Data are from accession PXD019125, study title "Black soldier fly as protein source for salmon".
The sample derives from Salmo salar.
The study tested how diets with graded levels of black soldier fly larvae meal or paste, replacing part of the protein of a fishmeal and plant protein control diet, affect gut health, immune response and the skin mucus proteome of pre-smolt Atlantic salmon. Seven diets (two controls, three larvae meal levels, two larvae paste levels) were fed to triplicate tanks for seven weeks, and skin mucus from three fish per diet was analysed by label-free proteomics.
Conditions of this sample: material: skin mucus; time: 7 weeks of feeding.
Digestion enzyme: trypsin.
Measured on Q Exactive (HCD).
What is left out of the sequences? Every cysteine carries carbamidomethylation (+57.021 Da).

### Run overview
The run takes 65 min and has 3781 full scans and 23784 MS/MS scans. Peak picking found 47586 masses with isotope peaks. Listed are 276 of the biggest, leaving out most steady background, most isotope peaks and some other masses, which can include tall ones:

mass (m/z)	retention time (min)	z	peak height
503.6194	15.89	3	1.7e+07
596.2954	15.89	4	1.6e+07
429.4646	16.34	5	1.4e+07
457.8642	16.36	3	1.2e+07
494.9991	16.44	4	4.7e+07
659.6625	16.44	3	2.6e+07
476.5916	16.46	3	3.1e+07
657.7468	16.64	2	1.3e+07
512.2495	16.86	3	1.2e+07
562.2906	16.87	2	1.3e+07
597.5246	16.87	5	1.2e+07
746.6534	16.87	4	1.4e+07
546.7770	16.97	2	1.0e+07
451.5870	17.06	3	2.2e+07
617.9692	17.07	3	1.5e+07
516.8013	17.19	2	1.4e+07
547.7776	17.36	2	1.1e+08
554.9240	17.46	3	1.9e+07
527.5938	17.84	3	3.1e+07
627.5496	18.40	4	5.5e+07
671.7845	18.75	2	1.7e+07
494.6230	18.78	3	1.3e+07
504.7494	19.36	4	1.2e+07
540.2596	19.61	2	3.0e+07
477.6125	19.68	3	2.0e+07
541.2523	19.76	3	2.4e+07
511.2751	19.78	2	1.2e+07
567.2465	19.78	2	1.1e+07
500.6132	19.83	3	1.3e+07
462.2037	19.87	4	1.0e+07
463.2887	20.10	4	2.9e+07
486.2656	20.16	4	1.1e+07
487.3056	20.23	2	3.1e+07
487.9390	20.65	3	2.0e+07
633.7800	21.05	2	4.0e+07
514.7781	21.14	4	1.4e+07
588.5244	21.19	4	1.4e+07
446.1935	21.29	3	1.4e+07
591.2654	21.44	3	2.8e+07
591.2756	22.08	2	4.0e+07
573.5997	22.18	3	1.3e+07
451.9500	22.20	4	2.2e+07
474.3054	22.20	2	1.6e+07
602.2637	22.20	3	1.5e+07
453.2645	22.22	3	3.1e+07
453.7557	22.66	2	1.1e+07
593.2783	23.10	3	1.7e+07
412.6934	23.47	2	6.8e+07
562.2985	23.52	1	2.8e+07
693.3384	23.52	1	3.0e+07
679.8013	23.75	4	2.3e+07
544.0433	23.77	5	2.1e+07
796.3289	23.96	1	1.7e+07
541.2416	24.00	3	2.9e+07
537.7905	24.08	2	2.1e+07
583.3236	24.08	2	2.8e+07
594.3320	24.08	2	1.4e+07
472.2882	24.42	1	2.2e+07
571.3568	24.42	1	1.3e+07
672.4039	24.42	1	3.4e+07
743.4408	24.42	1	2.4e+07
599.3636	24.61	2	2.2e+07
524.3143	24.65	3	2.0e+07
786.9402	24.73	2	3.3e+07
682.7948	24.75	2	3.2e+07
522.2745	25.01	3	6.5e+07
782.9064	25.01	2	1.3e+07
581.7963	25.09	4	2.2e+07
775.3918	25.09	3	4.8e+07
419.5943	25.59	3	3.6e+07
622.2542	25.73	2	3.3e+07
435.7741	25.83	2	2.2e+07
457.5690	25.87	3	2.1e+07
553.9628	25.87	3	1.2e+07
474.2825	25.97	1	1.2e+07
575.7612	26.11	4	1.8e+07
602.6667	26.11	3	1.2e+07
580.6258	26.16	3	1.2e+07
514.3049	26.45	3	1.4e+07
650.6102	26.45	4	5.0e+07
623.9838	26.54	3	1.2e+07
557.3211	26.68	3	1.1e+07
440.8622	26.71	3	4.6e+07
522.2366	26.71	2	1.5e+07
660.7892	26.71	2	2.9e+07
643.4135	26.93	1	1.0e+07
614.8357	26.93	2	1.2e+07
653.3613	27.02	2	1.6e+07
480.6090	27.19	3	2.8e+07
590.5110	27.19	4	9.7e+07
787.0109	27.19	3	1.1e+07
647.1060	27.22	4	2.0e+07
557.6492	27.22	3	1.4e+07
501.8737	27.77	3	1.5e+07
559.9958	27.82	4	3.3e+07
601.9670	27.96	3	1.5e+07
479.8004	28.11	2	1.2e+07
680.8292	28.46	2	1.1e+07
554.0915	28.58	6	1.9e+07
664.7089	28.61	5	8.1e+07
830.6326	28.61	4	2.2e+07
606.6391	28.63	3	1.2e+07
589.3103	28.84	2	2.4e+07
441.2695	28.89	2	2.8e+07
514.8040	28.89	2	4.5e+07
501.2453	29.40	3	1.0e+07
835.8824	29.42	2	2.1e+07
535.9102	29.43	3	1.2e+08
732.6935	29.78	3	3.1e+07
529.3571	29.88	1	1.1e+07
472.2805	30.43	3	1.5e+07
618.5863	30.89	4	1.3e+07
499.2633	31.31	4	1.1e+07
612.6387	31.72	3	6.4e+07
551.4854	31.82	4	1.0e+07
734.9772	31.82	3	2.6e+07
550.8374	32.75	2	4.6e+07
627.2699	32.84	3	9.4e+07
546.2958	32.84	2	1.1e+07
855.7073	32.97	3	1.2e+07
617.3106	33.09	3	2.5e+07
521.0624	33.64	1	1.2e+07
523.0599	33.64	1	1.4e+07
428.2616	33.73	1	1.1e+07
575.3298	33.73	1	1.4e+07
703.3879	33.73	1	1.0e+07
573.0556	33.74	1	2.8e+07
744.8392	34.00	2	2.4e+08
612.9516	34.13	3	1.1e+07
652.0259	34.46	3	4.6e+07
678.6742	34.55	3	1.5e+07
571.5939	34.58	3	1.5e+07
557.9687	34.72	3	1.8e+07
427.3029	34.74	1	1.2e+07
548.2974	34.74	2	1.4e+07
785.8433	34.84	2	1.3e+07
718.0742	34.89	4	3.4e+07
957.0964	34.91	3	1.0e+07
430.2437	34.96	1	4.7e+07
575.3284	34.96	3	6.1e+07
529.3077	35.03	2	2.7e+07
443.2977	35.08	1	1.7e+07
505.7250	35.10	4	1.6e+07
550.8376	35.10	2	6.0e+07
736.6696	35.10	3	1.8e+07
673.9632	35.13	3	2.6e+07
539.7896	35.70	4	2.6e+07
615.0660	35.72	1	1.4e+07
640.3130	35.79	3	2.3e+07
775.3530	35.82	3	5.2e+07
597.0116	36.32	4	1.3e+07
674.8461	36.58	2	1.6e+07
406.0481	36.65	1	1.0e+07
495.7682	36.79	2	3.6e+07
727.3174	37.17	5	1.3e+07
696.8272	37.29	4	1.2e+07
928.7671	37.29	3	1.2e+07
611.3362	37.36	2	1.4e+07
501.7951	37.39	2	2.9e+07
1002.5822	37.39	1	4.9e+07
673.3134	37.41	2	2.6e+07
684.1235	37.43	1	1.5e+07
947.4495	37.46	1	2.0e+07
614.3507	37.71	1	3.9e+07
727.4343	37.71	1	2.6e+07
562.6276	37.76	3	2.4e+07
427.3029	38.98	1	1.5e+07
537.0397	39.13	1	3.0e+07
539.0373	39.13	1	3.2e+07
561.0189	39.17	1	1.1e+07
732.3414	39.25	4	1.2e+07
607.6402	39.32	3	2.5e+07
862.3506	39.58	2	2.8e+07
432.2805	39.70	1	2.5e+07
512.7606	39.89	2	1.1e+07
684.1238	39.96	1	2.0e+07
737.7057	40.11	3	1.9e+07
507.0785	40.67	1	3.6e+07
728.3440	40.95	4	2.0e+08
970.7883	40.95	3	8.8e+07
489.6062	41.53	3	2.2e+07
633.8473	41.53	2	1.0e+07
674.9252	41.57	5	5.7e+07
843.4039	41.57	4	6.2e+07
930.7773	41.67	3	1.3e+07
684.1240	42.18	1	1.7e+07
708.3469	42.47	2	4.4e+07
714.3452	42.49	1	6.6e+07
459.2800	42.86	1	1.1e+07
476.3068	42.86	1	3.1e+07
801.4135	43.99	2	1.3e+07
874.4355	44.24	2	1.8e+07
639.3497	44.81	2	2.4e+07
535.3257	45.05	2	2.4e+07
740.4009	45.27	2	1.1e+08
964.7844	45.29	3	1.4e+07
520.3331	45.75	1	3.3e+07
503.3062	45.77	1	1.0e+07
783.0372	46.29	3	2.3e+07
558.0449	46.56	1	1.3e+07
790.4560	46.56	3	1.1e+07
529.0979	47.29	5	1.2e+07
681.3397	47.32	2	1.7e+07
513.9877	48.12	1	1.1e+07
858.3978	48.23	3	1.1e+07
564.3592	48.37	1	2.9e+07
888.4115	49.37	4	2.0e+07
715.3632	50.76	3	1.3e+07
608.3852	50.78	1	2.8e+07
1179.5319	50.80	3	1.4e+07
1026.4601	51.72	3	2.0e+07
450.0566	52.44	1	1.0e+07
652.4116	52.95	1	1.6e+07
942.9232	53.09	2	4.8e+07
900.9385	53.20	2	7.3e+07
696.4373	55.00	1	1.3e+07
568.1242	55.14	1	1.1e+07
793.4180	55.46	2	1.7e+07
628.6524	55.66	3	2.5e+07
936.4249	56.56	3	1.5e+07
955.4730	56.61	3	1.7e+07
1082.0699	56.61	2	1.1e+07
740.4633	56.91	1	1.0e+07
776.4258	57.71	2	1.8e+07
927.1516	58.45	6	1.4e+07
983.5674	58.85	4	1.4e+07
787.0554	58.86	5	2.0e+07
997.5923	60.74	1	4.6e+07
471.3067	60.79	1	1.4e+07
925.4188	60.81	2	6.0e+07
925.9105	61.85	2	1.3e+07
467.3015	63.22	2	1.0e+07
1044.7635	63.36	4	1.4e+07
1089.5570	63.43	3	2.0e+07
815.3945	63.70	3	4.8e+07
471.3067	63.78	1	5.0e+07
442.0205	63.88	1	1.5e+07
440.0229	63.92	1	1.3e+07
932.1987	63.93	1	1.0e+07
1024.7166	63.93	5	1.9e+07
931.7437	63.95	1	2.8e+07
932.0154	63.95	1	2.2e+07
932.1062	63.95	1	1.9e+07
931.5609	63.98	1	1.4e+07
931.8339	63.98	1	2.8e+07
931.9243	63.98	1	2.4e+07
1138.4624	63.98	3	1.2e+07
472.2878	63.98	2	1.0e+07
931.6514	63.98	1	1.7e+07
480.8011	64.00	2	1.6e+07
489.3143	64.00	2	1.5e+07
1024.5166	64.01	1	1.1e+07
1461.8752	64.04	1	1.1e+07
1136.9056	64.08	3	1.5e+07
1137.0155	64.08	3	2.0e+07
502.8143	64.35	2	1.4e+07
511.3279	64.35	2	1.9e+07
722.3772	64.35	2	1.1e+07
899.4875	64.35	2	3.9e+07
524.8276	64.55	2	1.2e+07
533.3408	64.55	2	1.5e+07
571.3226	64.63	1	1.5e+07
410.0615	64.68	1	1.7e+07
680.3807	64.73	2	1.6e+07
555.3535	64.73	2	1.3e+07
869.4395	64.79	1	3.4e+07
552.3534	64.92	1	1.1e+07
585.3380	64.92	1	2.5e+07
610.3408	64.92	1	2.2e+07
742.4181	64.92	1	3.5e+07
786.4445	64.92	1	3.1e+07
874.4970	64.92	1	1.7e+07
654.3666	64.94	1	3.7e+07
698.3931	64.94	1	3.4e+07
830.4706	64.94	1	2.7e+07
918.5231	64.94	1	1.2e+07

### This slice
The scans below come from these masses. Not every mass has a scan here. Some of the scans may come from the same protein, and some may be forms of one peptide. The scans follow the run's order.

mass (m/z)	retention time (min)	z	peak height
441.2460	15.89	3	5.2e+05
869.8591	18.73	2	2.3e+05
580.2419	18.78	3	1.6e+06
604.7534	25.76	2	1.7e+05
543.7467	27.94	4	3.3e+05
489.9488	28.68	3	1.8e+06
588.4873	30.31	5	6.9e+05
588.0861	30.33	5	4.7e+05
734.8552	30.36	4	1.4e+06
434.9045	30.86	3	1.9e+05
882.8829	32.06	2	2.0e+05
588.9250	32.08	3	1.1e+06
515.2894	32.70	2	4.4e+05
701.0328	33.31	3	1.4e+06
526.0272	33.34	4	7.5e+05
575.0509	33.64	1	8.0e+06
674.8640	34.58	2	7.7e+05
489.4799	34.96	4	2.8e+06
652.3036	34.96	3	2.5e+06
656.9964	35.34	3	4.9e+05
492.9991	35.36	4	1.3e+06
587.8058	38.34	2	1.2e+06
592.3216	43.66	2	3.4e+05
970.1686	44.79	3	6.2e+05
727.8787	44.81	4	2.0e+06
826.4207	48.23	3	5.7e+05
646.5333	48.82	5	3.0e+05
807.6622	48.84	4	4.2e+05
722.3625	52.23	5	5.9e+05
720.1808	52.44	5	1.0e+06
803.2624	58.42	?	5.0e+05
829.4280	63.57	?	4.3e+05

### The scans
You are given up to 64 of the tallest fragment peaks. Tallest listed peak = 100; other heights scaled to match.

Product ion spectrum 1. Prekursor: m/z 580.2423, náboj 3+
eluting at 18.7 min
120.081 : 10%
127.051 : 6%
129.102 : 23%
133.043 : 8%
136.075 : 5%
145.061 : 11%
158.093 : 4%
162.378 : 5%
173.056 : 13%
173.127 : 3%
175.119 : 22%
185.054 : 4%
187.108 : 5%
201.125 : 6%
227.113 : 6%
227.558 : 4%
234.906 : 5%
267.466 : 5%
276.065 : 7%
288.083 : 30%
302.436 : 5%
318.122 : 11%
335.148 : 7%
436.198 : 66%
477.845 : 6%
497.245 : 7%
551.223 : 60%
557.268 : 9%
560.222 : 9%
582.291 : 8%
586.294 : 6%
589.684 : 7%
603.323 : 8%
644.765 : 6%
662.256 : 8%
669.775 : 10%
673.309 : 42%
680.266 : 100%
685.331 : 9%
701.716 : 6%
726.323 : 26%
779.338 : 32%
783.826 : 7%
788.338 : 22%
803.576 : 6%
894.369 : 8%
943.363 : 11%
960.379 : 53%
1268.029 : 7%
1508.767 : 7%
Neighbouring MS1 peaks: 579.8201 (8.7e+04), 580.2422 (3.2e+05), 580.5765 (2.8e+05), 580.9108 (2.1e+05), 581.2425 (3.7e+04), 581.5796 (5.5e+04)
Hits: {"DGDLRQCDVEDTCR": "99%"}
Source protein: a variant or close relative of Deoxynucleoside triphosphate triphosphohydrolase SAMHD1 (LOC106591291, A0ABM3EGV4)
Fragment matches:
imm C(cam)	133.043
a2	145.061
y1-NH3	158.093
b2	173.056
y1	175.119
internal CD	276.065
b3	288.083
y2-NH3	318.122
y2	335.148
y3	436.198
y4	551.223
b5	557.268
internal RQCD	560.222
y5-H2O	662.256
y10^2+	669.775
y5	680.266
b6	685.331
y11^2+	726.323
y6	779.338
y12^2+	783.826
y7	894.369
b8-NH3	943.363
b8	960.379

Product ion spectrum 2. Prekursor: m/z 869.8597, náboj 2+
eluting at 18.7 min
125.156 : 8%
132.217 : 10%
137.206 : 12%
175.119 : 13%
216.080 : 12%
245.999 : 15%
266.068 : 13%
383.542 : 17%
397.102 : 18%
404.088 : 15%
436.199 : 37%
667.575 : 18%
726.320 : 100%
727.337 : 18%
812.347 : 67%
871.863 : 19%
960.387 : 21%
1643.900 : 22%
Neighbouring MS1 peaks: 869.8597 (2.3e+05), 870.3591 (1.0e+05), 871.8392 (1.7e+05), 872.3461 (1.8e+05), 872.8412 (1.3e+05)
Same neutral mass as scan 1, in a different charge state and at about the same time. Shared peaks include scan 1's b8, y1, y3 and y11^2+.
Hits: {"DGDLRQCDVEDTCR": "90%"}
Source protein: a variant or close relative of Deoxynucleoside triphosphate triphosphohydrolase SAMHD1 (LOC106591291, A0ABM3EGV4)
Fragment matches:
y1	175.119
y3	436.199
y11^2+	726.320
y13^2+	812.347
b8	960.387

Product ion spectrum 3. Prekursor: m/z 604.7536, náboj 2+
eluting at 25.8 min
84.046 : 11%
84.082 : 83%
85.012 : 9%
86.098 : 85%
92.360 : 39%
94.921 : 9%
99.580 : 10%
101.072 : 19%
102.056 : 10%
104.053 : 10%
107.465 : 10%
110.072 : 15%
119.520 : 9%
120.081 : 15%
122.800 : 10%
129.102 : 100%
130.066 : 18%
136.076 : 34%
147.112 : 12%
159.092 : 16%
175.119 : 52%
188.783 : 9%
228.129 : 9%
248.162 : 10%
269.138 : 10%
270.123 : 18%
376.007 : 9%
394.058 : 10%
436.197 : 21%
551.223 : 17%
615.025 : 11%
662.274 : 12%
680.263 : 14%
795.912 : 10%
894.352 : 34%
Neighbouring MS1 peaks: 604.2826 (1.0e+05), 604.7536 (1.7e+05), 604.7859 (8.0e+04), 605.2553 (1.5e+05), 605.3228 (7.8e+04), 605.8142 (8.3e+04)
Hits: {"QWDVEDTCR": "90%"}
Source protein: Deoxynucleoside triphosphate triphosphohydrolase SAMHD1 (LOC106591291, A0ABM3EGV4)
Fragment matches:
imm E-H2O	84.046
a1	101.072
imm E	102.056
imm W	159.092
y1	175.119
y3	436.197
y4	551.223
y5	680.263
y7	894.352

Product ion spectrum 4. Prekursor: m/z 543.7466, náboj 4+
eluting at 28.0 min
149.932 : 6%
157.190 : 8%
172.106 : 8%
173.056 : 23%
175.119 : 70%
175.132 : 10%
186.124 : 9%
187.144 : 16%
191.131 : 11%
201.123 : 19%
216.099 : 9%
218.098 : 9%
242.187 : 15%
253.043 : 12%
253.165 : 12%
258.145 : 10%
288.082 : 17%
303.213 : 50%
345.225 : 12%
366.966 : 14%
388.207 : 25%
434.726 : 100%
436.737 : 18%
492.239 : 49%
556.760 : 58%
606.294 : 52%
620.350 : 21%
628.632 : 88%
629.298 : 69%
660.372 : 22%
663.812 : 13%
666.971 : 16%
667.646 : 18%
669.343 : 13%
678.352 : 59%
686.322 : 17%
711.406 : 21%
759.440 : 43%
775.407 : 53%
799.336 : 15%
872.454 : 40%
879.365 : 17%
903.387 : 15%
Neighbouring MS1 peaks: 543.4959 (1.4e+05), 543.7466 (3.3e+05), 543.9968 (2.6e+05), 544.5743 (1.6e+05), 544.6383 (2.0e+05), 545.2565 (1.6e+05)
Hits: {"DGDLRQCDVEDTCRYLR at M+1": "99%"}
Source protein: a variant or close relative of Deoxynucleoside triphosphate triphosphohydrolase SAMHD1 (LOC106591291, A0ABM3EGV4)
Fragment matches:
b2	173.056
y1	175.119
b3	288.082
y6^2+	434.726
y7^2+	492.239
y8^2+	556.760
y9^2+	606.294
y14^3+	628.632
y10^2+	663.812
y15^3+	666.971
y12-NH3^2+	799.336

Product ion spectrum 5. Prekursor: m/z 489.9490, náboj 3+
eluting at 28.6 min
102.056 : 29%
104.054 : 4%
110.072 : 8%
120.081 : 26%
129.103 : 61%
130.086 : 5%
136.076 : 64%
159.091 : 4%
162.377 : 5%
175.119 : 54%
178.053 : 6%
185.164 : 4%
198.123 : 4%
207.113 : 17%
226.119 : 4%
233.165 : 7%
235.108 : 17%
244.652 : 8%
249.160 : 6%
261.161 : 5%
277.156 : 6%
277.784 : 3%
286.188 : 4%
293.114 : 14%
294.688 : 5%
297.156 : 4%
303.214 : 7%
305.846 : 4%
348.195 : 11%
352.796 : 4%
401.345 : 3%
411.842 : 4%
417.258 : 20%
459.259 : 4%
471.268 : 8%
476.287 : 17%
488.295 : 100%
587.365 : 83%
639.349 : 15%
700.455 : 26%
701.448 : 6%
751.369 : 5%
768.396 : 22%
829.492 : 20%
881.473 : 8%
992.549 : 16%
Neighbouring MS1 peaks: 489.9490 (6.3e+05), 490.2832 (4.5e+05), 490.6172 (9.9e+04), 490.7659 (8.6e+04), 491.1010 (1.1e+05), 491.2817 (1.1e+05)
Hits: {"KSFLYEIVANKR": "99%"}
Source protein: Deoxynucleoside triphosphate triphosphohydrolase SAMHD1 (LOC106591291, A0ABM3EGV4)
Fragment matches:
imm E	102.056
imm F	120.081
imm Y	136.076
y1	175.119
b2-H2O	198.123
internal SF-CO	207.113
internal FL-CO	233.165
internal SF	235.108
y4^2+	244.652
internal LY-CO	249.160
internal FL	261.161
internal LY	277.156
y2-NH3	286.188
internal YE	293.114
y2	303.214
internal SFL	348.195
y3	417.258
b4-NH3	459.259
y4-NH3	471.268
b4	476.287
y4	488.295
y5	587.365
b5	639.349
y6	700.455
b6-NH3	751.369
b6	768.396
y7	829.492
b7	881.473
y8	992.549

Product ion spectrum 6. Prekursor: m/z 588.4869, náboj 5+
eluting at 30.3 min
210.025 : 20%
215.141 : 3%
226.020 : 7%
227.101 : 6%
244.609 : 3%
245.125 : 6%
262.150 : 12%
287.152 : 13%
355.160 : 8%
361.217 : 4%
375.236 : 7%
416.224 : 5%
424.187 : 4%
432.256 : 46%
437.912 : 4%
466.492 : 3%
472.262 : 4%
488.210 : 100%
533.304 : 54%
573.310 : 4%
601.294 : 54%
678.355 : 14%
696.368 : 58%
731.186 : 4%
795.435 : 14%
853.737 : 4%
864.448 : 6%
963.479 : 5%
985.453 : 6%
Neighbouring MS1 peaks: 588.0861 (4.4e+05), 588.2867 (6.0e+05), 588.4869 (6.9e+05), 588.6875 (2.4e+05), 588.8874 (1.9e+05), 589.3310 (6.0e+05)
Hits: {"SREDLPTADSDHFKTPEQSVYTGLSR at M+2": "90%"}
Source protein: Deoxynucleoside triphosphate triphosphohydrolase SAMHD1 (LOC106591291, A0ABM3EGV4)
Fragment matches:
internal PE	227.101
b4^2+	244.609
y2-NH3	245.125
y2	262.150
internal PEQ	355.160
y3	375.236
y4	432.256
b4	488.210
y5	533.304
b5	601.294
y6-H2O	678.355
y6	696.368
y7	795.435
b9	985.453

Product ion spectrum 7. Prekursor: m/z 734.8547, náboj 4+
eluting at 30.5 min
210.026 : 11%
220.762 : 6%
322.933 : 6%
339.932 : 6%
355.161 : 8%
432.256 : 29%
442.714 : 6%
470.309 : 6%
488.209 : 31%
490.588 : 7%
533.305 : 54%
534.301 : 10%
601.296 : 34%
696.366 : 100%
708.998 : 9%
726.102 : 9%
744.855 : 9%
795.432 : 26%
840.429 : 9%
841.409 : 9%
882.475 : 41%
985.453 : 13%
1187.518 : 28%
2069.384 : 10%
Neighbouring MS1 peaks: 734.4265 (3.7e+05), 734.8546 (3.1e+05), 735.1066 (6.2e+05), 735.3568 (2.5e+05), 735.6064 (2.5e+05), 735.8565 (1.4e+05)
Hits: {"SREDLPTADSDHFKTPEQSVYTGLSR": "90%"}
Source protein: Deoxynucleoside triphosphate triphosphohydrolase SAMHD1 (LOC106591291, A0ABM3EGV4)
Fragment matches:
internal PEQ	355.161
y4	432.256
b4	488.209
y5	533.305
b5	601.296
y6	696.366
y7	795.432
y8	882.475
b9	985.453
b11	1187.518

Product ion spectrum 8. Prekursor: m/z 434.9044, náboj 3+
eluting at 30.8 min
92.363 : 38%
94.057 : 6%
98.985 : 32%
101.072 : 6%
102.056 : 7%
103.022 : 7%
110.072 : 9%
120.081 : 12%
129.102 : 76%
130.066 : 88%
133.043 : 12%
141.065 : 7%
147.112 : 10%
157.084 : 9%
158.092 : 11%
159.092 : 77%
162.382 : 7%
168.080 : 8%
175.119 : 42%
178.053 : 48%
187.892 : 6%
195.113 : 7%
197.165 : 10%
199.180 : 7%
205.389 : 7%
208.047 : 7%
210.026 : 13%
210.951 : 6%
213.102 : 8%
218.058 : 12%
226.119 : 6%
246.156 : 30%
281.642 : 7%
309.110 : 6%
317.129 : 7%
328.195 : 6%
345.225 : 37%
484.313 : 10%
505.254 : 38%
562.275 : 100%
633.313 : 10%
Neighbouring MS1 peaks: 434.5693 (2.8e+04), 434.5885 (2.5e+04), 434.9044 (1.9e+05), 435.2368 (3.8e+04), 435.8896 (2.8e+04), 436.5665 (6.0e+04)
Hits: {"KLLEWAGCVAR": "99%"}
Source protein: a variant or close relative of Deoxynucleoside triphosphate triphosphohydrolase SAMHD1 (LOC106591291, A0ABM3EGV4)
Fragment matches:
imm E	102.056
imm C(cam)	133.043
y1-NH3	158.092
imm W	159.092
y1	175.119
internal GC	218.058
y2	246.156
y5^2+	281.642
internal GCV	317.129
y3-NH3	328.195
y3	345.225
b4	484.313
y4	505.254
y5	562.275
y6	633.313

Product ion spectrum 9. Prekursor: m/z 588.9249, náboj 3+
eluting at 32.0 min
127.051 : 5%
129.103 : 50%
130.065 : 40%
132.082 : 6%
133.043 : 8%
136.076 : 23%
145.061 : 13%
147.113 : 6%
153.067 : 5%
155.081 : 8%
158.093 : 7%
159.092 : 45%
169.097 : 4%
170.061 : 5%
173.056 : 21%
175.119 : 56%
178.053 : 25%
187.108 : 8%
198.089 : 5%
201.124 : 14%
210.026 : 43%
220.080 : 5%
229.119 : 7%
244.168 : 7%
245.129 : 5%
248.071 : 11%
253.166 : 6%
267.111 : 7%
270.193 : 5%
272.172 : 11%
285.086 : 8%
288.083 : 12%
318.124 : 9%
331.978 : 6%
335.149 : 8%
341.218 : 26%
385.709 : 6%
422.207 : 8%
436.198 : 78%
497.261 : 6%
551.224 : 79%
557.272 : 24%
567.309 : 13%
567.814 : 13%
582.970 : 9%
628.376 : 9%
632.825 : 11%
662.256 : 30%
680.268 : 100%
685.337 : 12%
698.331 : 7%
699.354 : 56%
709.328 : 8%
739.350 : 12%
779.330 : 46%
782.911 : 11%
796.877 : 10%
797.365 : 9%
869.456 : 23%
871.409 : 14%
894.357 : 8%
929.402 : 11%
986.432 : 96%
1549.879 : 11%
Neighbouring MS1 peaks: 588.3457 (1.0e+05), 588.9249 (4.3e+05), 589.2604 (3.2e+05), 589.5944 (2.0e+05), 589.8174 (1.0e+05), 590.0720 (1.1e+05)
Relative to scan 3, the neutral mass is about 556.26 Da heavier. The peaks in common include scan 3's y1, y3, y4, y5 and y7.
Hits: {"DGDLRQWDVEDTCR": "99%"}
Source protein: Deoxynucleoside triphosphate triphosphohydrolase SAMHD1 (LOC106591291, A0ABM3EGV4)
Fragment matches:
imm C(cam)	133.043
a2	145.061
y1-NH3	158.093
imm W	159.092
b2	173.056
y1	175.119
internal DL-CO	201.124
internal DL	229.119
y4-H2O^2+	267.111
internal LR	270.193
b3	288.083
y2-NH3	318.124
y2	335.149
y3	436.198
y4	551.224
b5	557.272
y5-H2O	662.256
y5	680.268
b6	685.337
y11^2+	739.350
y6	779.330
b7	871.409
y7	894.357
b8	986.432

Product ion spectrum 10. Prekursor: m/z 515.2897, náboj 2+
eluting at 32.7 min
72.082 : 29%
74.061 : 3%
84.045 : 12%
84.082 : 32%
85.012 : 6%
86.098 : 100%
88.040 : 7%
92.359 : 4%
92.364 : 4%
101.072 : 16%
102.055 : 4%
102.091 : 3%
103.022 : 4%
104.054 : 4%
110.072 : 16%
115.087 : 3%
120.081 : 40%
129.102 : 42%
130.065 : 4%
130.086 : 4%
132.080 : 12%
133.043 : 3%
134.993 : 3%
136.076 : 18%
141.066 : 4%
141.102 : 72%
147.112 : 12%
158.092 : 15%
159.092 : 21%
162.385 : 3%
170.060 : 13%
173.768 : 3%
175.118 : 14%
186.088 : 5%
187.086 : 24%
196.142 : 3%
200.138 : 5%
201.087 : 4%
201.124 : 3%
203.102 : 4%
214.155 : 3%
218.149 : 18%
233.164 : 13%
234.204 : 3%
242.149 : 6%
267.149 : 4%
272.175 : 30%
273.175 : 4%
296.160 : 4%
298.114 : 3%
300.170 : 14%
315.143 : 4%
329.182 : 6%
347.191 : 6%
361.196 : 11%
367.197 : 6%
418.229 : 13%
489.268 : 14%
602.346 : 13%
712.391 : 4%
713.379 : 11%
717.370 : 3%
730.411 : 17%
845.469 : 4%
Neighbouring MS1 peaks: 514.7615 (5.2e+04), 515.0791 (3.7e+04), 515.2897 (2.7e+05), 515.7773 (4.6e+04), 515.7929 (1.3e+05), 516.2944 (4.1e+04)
Hits: {"LWQIAAEAK": "99%"}
Source protein: Deoxynucleoside triphosphate triphosphohydrolase SAMHD1 (LOC106591291, A0ABM3EGV4)
Fragment matches:
imm E-H2O	84.045
imm K-NH3	84.082
imm L/I	86.098
imm Q	101.072
imm E	102.055
y1-H2O	129.102
y1-NH3	130.086
y1	147.112
imm W	159.092
y2-H2O	200.138
y2-NH3	201.124
y2	218.149
a2	272.175
b2	300.170
y3-H2O	329.182
y3	347.191
y4	418.229
y5	489.268
y6	602.346
y7-H2O	712.391
y7-NH3	713.379
y7	730.411

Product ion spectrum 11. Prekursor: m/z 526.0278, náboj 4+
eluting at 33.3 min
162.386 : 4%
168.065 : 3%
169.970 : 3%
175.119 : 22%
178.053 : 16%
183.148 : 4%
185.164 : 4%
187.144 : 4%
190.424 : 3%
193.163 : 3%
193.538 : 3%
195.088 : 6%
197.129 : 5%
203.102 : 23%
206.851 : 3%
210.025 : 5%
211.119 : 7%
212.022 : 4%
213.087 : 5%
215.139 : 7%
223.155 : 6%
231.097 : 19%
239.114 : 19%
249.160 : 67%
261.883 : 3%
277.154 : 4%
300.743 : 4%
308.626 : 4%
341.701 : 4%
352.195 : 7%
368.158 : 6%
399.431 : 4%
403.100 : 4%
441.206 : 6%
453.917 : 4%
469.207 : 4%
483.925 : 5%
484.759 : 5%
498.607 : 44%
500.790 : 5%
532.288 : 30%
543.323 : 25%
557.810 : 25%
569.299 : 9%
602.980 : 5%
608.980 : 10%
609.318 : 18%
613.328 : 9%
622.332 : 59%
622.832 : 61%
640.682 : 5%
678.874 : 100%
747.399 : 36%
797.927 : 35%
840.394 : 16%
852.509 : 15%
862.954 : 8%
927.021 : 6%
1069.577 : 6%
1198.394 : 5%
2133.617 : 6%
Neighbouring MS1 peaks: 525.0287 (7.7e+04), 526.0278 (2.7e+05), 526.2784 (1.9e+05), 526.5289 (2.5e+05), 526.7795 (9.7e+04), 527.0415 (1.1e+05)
Hits: {"YLTETHLENMGIRPLGTR": "99%"}
Source protein: Deoxynucleoside triphosphate triphosphohydrolase SAMHD1 (LOC106591291, A0ABM3EGV4)
Fragment matches:
y1	175.119
internal LT-CO	187.144
internal LT-H2O	197.129
internal TE-CO	203.102
internal TH-CO	211.119
internal TE-H2O	213.087
internal LT	215.139
internal TE	231.097
internal TH	239.114
a2	249.160
b2	277.154
y6-NH3^2+	341.701
internal THL	352.195
internal ETH	368.158
internal TETH	469.207
y13^3+	498.607
y9^2+	500.790
y14^3+	532.288
y5	543.323
y10^2+	557.810
y16^3+	608.980
b16^3+	609.318
y11-H2O^2+	613.328
y11^2+	622.332
y11^2+ 13C	622.832
y12^2+	678.874
y13^2+	747.399
y14^2+	797.927
y8-NH3	852.509

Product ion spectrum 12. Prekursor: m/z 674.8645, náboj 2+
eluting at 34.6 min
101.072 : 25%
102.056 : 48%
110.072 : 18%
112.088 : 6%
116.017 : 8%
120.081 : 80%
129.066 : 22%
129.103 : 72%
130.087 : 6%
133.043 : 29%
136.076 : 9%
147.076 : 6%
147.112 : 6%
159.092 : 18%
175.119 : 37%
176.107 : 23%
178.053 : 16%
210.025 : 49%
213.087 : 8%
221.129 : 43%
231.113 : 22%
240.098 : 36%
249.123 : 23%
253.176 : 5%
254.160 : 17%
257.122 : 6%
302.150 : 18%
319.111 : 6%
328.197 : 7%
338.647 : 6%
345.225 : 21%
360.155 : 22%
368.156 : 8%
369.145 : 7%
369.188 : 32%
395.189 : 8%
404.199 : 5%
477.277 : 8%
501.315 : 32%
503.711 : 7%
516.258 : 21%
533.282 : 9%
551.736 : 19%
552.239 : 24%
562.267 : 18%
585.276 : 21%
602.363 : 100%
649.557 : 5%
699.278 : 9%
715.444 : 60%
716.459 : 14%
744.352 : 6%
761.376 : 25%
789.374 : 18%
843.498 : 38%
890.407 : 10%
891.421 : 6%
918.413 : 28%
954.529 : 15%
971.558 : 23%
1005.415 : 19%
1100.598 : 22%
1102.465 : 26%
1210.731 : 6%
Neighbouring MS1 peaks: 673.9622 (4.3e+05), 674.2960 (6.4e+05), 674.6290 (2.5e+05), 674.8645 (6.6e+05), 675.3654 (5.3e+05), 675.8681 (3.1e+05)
Hits: {"FTEQQITGVGLR": "99%"}
Source protein: Deoxynucleoside triphosphate triphosphohydrolase SAMHD1 (LOC106591291, A0ABM3EGV4)
Fragment matches:
imm Q	101.072
imm E	102.056
imm R-NH3	112.088
imm F	120.081
y1	175.119
a2	221.129
b2-H2O	231.113
b2	249.123
internal QQ	257.122
y3-NH3	328.197
y3	345.225
b3-H2O	360.155
y9-H2O^2+	477.277
y5	501.315
y6	602.363
y7	715.444
y8	843.498
y9-NH3	954.529
y9	971.558
y10	1100.598

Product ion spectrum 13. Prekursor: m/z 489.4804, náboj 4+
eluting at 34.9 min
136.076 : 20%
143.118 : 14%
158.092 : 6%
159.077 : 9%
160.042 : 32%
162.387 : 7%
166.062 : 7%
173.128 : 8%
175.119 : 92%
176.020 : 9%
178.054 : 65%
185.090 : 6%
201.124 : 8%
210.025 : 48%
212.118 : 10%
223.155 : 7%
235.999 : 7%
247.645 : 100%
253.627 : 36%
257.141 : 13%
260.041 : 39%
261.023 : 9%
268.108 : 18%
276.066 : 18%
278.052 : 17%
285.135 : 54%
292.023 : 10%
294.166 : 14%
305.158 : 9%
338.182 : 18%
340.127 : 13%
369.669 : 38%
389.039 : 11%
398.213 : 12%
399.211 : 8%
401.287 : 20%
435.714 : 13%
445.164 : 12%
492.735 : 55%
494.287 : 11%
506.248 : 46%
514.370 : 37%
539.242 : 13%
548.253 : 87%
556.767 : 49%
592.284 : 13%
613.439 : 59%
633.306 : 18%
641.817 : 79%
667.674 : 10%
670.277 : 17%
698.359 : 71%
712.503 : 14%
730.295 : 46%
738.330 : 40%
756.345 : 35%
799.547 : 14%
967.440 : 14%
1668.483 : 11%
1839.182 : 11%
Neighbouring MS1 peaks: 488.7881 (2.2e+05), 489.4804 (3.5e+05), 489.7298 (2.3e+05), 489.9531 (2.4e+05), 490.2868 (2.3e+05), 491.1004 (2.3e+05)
Hits: {"DCFHLGIQNNFDYRR": "99%"}
Source protein: Deoxynucleoside triphosphate triphosphohydrolase SAMHD1 (LOC106591291, A0ABM3EGV4)
Fragment matches:
imm Y	136.076
y1-NH3	158.092
y1	175.119
y3^2+	247.645
internal FH-CO	257.141
b2	276.066
internal FH	285.135
y4^2+	305.158
y6^2+	435.714
internal CFH	445.164
y7^2+	492.735
y3	494.287
y8-NH3^2+	548.253
y8^2+	556.767
y4-NH3	592.284
y10-NH3^2+	633.306
y10^2+	641.817
y11^2+	698.359
b6	730.295
y7-NH3	967.440

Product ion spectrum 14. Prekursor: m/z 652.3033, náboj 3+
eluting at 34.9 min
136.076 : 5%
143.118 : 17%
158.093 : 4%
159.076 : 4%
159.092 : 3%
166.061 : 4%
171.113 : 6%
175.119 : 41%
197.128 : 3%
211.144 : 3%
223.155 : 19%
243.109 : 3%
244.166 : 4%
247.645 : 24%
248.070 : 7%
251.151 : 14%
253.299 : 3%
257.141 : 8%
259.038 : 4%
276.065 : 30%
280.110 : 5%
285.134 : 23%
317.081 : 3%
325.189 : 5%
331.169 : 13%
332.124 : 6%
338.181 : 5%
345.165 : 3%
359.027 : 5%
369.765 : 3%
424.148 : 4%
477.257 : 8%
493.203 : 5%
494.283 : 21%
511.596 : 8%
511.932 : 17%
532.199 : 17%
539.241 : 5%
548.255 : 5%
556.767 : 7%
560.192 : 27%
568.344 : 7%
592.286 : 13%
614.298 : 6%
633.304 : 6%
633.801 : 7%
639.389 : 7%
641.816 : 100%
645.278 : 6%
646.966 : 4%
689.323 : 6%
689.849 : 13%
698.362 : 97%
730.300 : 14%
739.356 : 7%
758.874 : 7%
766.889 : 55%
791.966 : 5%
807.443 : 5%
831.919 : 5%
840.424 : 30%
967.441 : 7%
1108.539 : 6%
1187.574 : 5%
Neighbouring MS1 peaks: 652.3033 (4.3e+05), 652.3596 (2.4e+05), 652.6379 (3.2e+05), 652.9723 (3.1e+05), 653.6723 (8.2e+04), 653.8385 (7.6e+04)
Same neutral mass as scan 13, in a different charge state and at about the same time. Recurring here: scan 13's b2, b6, y1, y3, y3^2+, y8^2+, y10^2+ and y11^2+.
Hits: {"DCFHLGIQNNFDYRR": "99%"}
Source protein: Deoxynucleoside triphosphate triphosphohydrolase SAMHD1 (LOC106591291, A0ABM3EGV4)
Fragment matches:
imm Y	136.076
internal LG-CO	143.118
y1-NH3	158.093
internal LG	171.113
y1	175.119
internal HL-CO	223.155
internal QN	243.109
y3^2+	247.645
a2	248.070
internal HL	251.151
internal FH-CO	257.141
b2	276.065
internal FH	285.134
y3-NH3	477.257
y3	494.283
y12^3+	511.596
a4	532.199
y8-NH3^2+	548.255
y8^2+	556.767
b4	560.192
y4-NH3	592.286
y10-NH3^2+	633.304
y10-NH3^2+ 13C	633.801
y10^2+	641.816
y11-NH3^2+	689.849
y11^2+	698.362
b6	730.300
y5-NH3	739.356
y12^2+	766.889
y13^2+	840.424
y7-NH3	967.441

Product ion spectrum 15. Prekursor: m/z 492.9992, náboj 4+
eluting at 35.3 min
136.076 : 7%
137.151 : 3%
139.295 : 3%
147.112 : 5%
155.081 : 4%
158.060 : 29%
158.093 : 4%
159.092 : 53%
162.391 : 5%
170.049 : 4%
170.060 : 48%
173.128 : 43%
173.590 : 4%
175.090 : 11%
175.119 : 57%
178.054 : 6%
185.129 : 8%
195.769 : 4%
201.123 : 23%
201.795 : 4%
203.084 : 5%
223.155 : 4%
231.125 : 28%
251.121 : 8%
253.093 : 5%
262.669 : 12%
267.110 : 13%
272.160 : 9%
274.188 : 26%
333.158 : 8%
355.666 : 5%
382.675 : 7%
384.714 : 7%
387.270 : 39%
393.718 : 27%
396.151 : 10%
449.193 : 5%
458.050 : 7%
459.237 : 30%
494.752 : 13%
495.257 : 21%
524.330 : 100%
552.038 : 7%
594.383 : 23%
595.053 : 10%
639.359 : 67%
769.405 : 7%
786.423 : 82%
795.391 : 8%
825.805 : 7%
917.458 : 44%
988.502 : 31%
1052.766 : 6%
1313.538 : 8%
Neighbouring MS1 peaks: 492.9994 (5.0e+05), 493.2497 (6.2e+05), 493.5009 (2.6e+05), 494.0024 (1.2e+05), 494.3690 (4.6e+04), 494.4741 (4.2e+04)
Hits: {"WKHEEASLAMFDHLVR": "99%"}
Source protein: Deoxynucleoside triphosphate triphosphohydrolase SAMHD1 (LOC106591291, A0ABM3EGV4)
Fragment matches:
b2^2+	158.093
imm W	159.092
internal SL-CO	173.128
internal AM-CO	175.090
y1	175.119
internal LA	185.129
internal SL	201.123
internal AM	203.084
internal DH	253.093
y4^2+	262.669
internal HE	267.110
internal ASL	272.160
y2	274.188
b5^2+	355.666
b6-NH3^2+	382.675
y6-H2O^2+	384.714
y3	387.270
y6^2+	393.718
internal HEE	396.151
y7^2+	459.237
y8^2+	494.752
y4	524.330
y5	639.359
y6-NH3	769.405
y6	786.423
y7	917.458
y8	988.502

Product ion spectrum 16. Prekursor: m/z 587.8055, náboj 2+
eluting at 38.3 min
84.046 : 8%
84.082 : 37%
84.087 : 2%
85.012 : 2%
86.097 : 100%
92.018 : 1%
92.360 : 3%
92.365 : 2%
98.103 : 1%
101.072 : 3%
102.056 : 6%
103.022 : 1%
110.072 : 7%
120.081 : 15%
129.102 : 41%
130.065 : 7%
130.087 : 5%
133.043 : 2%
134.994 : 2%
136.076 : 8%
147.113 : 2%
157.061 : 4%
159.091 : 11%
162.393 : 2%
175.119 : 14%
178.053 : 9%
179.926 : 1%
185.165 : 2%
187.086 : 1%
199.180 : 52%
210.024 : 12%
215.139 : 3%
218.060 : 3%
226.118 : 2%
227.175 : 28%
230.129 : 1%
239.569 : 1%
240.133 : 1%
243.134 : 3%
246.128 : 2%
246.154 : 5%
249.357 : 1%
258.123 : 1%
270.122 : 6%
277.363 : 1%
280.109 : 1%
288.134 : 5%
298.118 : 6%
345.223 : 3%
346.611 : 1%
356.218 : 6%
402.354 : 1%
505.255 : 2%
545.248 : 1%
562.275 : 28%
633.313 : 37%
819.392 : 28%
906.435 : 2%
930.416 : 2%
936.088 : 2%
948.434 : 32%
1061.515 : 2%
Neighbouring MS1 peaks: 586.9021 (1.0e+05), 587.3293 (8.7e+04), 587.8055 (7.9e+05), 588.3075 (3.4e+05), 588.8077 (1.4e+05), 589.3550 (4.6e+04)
Against scan 8, the neutral mass is about 128.09 Da lighter. The peaks in common include that scan's y1, y2, y3, y4, y5 and y6. Shifted by that mass: scan 8's b4 to 356.218 (b3 here).
Hits: {"LLEWAGCVAR": "99%"}
Source protein: a variant or close relative of Deoxynucleoside triphosphate triphosphohydrolase SAMHD1 (LOC106591291, A0ABM3EGV4)
Fragment matches:
imm E-H2O	84.046
imm L/I	86.097
imm E	102.056
imm C(cam)	133.043
imm W	159.091
y1	175.119
a2	199.180
internal LE-CO	215.139
internal GC	218.060
b2	227.175
internal WA-CO	230.129
internal LE	243.134
y2	246.154
internal WA	258.123
y3	345.223
b3	356.218
y4	505.255
y5-NH3	545.248
y5	562.275
y6	633.313
y7	819.392
y8-H2O	930.416
y8	948.434
y9	1061.515

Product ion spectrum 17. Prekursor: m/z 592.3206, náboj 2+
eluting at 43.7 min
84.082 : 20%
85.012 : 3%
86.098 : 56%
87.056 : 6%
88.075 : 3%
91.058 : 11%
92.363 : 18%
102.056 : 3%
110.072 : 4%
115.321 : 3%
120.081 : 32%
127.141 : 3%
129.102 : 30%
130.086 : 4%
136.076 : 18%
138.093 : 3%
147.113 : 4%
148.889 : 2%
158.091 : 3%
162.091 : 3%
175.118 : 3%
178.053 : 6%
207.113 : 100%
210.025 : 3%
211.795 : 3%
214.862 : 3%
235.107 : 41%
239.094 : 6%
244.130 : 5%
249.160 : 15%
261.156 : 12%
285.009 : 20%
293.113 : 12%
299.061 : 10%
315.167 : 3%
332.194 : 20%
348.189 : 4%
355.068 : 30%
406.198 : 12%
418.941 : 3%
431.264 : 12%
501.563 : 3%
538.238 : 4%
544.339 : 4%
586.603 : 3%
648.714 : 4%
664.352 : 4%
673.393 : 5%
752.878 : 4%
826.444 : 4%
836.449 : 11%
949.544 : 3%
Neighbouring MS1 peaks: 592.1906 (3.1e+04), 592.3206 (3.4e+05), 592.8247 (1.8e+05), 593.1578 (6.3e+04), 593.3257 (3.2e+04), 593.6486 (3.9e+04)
Hits: {"SFLYEIVANK": "99%"}
Source protein: Deoxynucleoside triphosphate triphosphohydrolase SAMHD1 (LOC106591291, A0ABM3EGV4)
Fragment matches:
imm K-NH3	84.082
imm L/I	86.098
imm N	87.056
imm E	102.056
imm F	120.081
y1-H2O	129.102
y1-NH3	130.086
imm Y	136.076
y1	147.113
a2	207.113
b2	235.107
y2-NH3	244.130
y2	261.156
internal YE	293.113
y3-NH3	315.167
y3	332.194
b3	348.189
internal LYE	406.198
y4	431.264
y5	544.339
y6	673.393
y7	836.449
y8	949.544

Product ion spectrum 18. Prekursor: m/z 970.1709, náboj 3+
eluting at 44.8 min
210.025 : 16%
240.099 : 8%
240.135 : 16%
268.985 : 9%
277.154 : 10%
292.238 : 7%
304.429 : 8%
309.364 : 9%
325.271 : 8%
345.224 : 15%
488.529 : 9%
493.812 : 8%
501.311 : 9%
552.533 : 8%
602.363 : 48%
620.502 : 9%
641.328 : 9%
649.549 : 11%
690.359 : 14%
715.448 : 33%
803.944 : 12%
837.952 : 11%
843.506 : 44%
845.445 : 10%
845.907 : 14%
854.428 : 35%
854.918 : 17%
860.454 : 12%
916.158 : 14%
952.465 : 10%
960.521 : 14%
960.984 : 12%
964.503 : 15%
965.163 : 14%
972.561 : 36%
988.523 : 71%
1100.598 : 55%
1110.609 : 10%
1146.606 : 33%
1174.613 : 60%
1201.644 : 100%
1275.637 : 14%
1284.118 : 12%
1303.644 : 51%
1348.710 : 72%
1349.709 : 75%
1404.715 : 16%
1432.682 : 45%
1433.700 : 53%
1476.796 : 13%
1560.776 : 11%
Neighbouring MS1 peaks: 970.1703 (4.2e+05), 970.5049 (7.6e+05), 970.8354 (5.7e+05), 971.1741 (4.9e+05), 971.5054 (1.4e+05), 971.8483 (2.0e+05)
Relative to scan 12, the neutral mass is about 1559.78 Da heavier. The peaks in common include that scan's y3, y5, y6, y7, y8 and y10.
Hits: {"YLRQEGLGAWEEKFTEQQITGVGLR": "98%"}
Source protein: Deoxynucleoside triphosphate triphosphohydrolase SAMHD1 (LOC106591291, A0ABM3EGV4)
Fragment matches:
b2	277.154
y3	345.224
y5	501.311
y6	602.363
b5	690.359
y7	715.448
y8	843.506
b14-NH3^2+	845.907
b14^2+	854.428
b7	860.454
y16-NH3^2+	952.465
a9	960.521
y16^2+	960.984
precursor-NH3^3+	964.503
b9	988.523
y10	1100.598
a10	1146.606
b10	1174.613
y11	1201.644
b11	1303.644
y12	1348.710
y12 13C	1349.709
b12	1432.682
y13	1476.796
b13	1560.776

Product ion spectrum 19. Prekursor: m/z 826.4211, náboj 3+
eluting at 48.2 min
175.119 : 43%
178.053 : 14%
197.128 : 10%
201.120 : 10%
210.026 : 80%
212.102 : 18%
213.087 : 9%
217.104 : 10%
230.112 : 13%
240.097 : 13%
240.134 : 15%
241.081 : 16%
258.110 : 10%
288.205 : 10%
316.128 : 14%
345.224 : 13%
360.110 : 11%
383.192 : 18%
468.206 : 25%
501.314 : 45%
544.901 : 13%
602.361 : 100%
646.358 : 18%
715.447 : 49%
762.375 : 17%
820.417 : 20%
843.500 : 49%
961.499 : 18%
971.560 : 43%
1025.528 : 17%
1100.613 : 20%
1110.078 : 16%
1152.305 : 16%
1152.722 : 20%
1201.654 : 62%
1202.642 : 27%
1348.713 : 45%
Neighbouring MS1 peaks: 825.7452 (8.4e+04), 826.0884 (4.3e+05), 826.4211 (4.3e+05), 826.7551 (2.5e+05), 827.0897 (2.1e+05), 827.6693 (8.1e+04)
Hits: {"QEGLGAWEEKFTEQQITGVGLR at M+1": "99%"}
Source protein: Deoxynucleoside triphosphate triphosphohydrolase SAMHD1 (LOC106591291, A0ABM3EGV4)
Fragment matches:
y1	175.119
a2	230.112
b2-H2O	240.097
b2-NH3	241.081
b2	258.110
y2	288.205
internal WE	316.128
y3	345.224
b5-NH3	468.206
y5	501.314
y6	602.361
y7	715.447
precursor-NH3^3+	820.417
y8	843.500
y9	971.560
y10	1100.613
y20^2+	1110.078
y11	1201.654
y12	1348.713

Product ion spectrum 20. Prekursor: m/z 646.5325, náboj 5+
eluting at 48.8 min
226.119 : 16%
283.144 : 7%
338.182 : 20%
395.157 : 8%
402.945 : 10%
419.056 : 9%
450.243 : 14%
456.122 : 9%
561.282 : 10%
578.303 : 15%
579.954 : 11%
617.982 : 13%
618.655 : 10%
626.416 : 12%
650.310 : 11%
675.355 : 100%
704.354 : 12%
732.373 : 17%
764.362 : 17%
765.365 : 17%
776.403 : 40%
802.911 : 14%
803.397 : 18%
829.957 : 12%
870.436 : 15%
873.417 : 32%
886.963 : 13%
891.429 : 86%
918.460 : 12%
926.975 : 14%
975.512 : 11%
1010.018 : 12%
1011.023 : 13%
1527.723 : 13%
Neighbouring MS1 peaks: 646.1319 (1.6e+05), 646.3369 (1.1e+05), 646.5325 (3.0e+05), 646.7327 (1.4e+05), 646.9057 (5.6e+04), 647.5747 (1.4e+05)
Hits: {"VFNDPIHGHIEMHPLLVCIIDTPQFQR at M+2": "90%"}
Source protein: Deoxynucleoside triphosphate triphosphohydrolase SAMHD1 (LOC106591291, A0ABM3EGV4)
Fragment matches:
internal PQ	226.119
y5^2+	338.182
y3	450.243
y4-NH3	561.282
y4	578.303
b15^3+	579.954
y5	675.355
b13^2+	764.362
y6	776.403
y7-H2O	873.417
y7	891.429
b17^2+	975.512
b13	1527.723

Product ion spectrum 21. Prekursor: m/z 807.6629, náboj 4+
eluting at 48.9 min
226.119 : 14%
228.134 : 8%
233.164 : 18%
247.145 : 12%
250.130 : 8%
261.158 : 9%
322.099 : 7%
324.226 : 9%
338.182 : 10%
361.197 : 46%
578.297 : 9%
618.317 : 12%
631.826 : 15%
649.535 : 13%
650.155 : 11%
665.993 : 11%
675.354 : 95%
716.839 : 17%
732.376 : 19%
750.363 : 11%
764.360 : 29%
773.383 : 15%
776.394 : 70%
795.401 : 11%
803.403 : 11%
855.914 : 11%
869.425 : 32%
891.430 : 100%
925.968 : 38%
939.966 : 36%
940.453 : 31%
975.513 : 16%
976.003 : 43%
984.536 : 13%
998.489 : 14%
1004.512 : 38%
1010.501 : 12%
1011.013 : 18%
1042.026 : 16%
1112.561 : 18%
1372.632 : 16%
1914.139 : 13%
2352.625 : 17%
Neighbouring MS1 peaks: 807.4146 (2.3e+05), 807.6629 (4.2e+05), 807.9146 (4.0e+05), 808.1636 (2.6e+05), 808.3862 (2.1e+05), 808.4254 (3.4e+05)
Hits: {"VFNDPIHGHIEMHPLLVCIIDTPQFQR at M+1": "90%"}
Source protein: Deoxynucleoside triphosphate triphosphohydrolase SAMHD1 (LOC106591291, A0ABM3EGV4)
Fragment matches:
internal PQ	226.119
b2	247.145
internal PLL	324.226
y5^2+	338.182
y4	578.297
y5	675.354
b13^2+	764.360
y6	776.394
b15^2+	869.425
y7	891.430
b16^2+	925.968
b17^2+	975.513
y16-NH3^2+	976.003
y8	1004.512
b10-H2O	1112.561
b12-H2O	1372.632

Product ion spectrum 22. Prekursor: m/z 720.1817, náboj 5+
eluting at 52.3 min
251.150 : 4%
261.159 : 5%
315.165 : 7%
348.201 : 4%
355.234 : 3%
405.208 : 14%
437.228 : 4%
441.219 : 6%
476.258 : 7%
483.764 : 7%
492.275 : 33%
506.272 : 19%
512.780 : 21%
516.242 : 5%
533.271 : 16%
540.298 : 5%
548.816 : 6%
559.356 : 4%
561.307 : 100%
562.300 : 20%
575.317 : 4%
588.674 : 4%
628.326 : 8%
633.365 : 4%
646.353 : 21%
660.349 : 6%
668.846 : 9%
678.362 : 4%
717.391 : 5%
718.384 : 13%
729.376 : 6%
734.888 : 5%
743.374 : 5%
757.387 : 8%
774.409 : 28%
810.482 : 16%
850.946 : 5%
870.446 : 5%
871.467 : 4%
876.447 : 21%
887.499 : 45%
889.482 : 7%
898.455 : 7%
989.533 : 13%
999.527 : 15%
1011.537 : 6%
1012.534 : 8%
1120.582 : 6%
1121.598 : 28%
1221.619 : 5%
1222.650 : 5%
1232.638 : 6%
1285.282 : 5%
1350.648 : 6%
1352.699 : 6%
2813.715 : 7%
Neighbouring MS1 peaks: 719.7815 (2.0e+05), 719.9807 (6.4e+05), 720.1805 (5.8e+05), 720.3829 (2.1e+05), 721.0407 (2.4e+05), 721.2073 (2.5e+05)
Hits: {"AYQHKVGNIIETMITEAFIKADPHIQIQGSGGK at M+2": "90%"}
Source protein: Deoxynucleoside triphosphate triphosphohydrolase SAMHD1 (LOC106591291, A0ABM3EGV4)
Fragment matches:
internal HI	251.150
y3	261.159
y7-NH3^2+	315.165
internal PHI	348.201
internal IQI	355.234
y5	405.208
b8-NH3^2+	441.219
internal PHIQ	476.258
b9^2+	506.272
y10^2+	512.780
y6-NH3	516.242
y6	533.271
y11^2+	561.307
b5	628.326
y7	646.353
b12-H2O^2+	668.846
y14^2+	718.384
b13^2+	743.374
y8-NH3	757.387
y8	774.409
y9	887.499
b8	898.455
b9	1011.537
b9 13C	1012.534
y11	1121.598

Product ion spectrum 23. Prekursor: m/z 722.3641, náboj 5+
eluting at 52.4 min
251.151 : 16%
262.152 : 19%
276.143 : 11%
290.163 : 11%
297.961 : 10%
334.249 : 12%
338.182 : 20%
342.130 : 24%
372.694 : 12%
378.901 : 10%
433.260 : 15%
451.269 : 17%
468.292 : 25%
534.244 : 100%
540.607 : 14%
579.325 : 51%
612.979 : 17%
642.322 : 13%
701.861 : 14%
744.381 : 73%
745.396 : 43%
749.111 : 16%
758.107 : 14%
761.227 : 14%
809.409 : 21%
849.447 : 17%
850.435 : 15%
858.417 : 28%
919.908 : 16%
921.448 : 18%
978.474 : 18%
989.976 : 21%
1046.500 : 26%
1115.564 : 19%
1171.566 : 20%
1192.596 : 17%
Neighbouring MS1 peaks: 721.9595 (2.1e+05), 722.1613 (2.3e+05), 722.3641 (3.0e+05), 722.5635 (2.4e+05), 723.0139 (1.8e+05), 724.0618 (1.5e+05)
Hits: {"HVTLQPEDFVVHIINMDWGMKEKNPINNMR at M+2": "80%", "HVTLQPEDFVVHIIN[+0.9840]MDWGMKEKNPINNMR at M+1": "10%"}
Source protein: a variant or close relative of Deoxynucleoside triphosphate triphosphohydrolase SAMHD1 (LOC106591291, A0ABM3EGV4)
Fragment matches (top candidate):
internal HI	251.151
b5^2+	290.163
b3	338.182
internal PED	342.130
y6^2+	372.694
b4-H2O	433.260
b4	451.269
y4	534.244
b5	579.325
b12^2+	701.861
y6	744.381
y13^2+	809.409
y7	858.417
y9	1115.564

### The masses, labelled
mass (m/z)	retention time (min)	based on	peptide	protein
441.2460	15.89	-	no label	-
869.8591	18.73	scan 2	DGDLRQCDVEDTCR	a variant or close relative of Deoxynucleoside triphosphate triphosphohydrolase SAMHD1 (A0ABM3EGV4)
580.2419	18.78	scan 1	DGDLRQCDVEDTCR	a variant or close relative of Deoxynucleoside triphosphate triphosphohydrolase SAMHD1 (A0ABM3EGV4)
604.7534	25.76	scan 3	QWDVEDTCR	Deoxynucleoside triphosphate triphosphohydrolase SAMHD1 (A0ABM3EGV4)
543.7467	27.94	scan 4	DGDLRQCDVEDTCRYLR at M+1	a variant or close relative of Deoxynucleoside triphosphate triphosphohydrolase SAMHD1 (A0ABM3EGV4)
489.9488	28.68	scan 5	KSFLYEIVANKR	Deoxynucleoside triphosphate triphosphohydrolase SAMHD1 (A0ABM3EGV4)
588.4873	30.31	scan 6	SREDLPTADSDHFKTPEQSVYTGLSR at M+2	Deoxynucleoside triphosphate triphosphohydrolase SAMHD1 (A0ABM3EGV4)
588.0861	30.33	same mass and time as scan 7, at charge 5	SREDLPTADSDHFKTPEQSVYTGLSR	Deoxynucleoside triphosphate triphosphohydrolase SAMHD1 (A0ABM3EGV4)
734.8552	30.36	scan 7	SREDLPTADSDHFKTPEQSVYTGLSR	Deoxynucleoside triphosphate triphosphohydrolase SAMHD1 (A0ABM3EGV4)
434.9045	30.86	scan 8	KLLEWAGCVAR	a variant or close relative of Deoxynucleoside triphosphate triphosphohydrolase SAMHD1 (A0ABM3EGV4)
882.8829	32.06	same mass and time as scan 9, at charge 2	DGDLRQWDVEDTCR	Deoxynucleoside triphosphate triphosphohydrolase SAMHD1 (A0ABM3EGV4)
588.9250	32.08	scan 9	DGDLRQWDVEDTCR	Deoxynucleoside triphosphate triphosphohydrolase SAMHD1 (A0ABM3EGV4)
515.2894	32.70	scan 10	LWQIAAEAK	Deoxynucleoside triphosphate triphosphohydrolase SAMHD1 (A0ABM3EGV4)
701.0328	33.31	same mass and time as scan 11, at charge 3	YLTETHLENMGIRPLGTR	Deoxynucleoside triphosphate triphosphohydrolase SAMHD1 (A0ABM3EGV4)
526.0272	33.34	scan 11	YLTETHLENMGIRPLGTR	Deoxynucleoside triphosphate triphosphohydrolase SAMHD1 (A0ABM3EGV4)
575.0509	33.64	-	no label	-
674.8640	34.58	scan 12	FTEQQITGVGLR	Deoxynucleoside triphosphate triphosphohydrolase SAMHD1 (A0ABM3EGV4)
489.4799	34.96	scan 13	DCFHLGIQNNFDYRR	Deoxynucleoside triphosphate triphosphohydrolase SAMHD1 (A0ABM3EGV4)
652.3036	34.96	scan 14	DCFHLGIQNNFDYRR	Deoxynucleoside triphosphate triphosphohydrolase SAMHD1 (A0ABM3EGV4)
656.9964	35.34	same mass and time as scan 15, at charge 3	WKHEEASLAMFDHLVR	Deoxynucleoside triphosphate triphosphohydrolase SAMHD1 (A0ABM3EGV4)
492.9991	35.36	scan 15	WKHEEASLAMFDHLVR	Deoxynucleoside triphosphate triphosphohydrolase SAMHD1 (A0ABM3EGV4)
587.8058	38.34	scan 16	LLEWAGCVAR	a variant or close relative of Deoxynucleoside triphosphate triphosphohydrolase SAMHD1 (A0ABM3EGV4)
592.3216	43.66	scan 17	SFLYEIVANK	Deoxynucleoside triphosphate triphosphohydrolase SAMHD1 (A0ABM3EGV4)
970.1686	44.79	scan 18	YLRQEGLGAWEEKFTEQQITGVGLR	Deoxynucleoside triphosphate triphosphohydrolase SAMHD1 (A0ABM3EGV4)
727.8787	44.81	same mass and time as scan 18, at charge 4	YLRQEGLGAWEEKFTEQQITGVGLR	Deoxynucleoside triphosphate triphosphohydrolase SAMHD1 (A0ABM3EGV4)
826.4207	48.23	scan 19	QEGLGAWEEKFTEQQITGVGLR at M+1	Deoxynucleoside triphosphate triphosphohydrolase SAMHD1 (A0ABM3EGV4)
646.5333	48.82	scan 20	VFNDPIHGHIEMHPLLVCIIDTPQFQR at M+2	Deoxynucleoside triphosphate triphosphohydrolase SAMHD1 (A0ABM3EGV4)
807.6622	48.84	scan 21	VFNDPIHGHIEMHPLLVCIIDTPQFQR at M+1	Deoxynucleoside triphosphate triphosphohydrolase SAMHD1 (A0ABM3EGV4)
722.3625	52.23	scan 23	HVTLQPEDFVVHIINMDWGMKEKNPINNMR at M+2 (uncertain)	a variant or close relative of Deoxynucleoside triphosphate triphosphohydrolase SAMHD1 (A0ABM3EGV4)
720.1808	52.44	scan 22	AYQHKVGNIIETMITEAFIKADPHIQIQGSGGK at M+2	Deoxynucleoside triphosphate triphosphohydrolase SAMHD1 (A0ABM3EGV4)
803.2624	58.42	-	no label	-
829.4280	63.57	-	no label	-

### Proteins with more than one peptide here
- Scans 1, 2, 3, 4, 5, 6, 7, 8, 9, 10, 11, 12, 13, 14, 15, 16, 17, 18, 19, 20, 21, 22 and 23: 19 peptides of Deoxynucleoside triphosphate triphosphohydrolase SAMHD1 (LOC106591291, A0ABM3EGV4) or of its close relatives.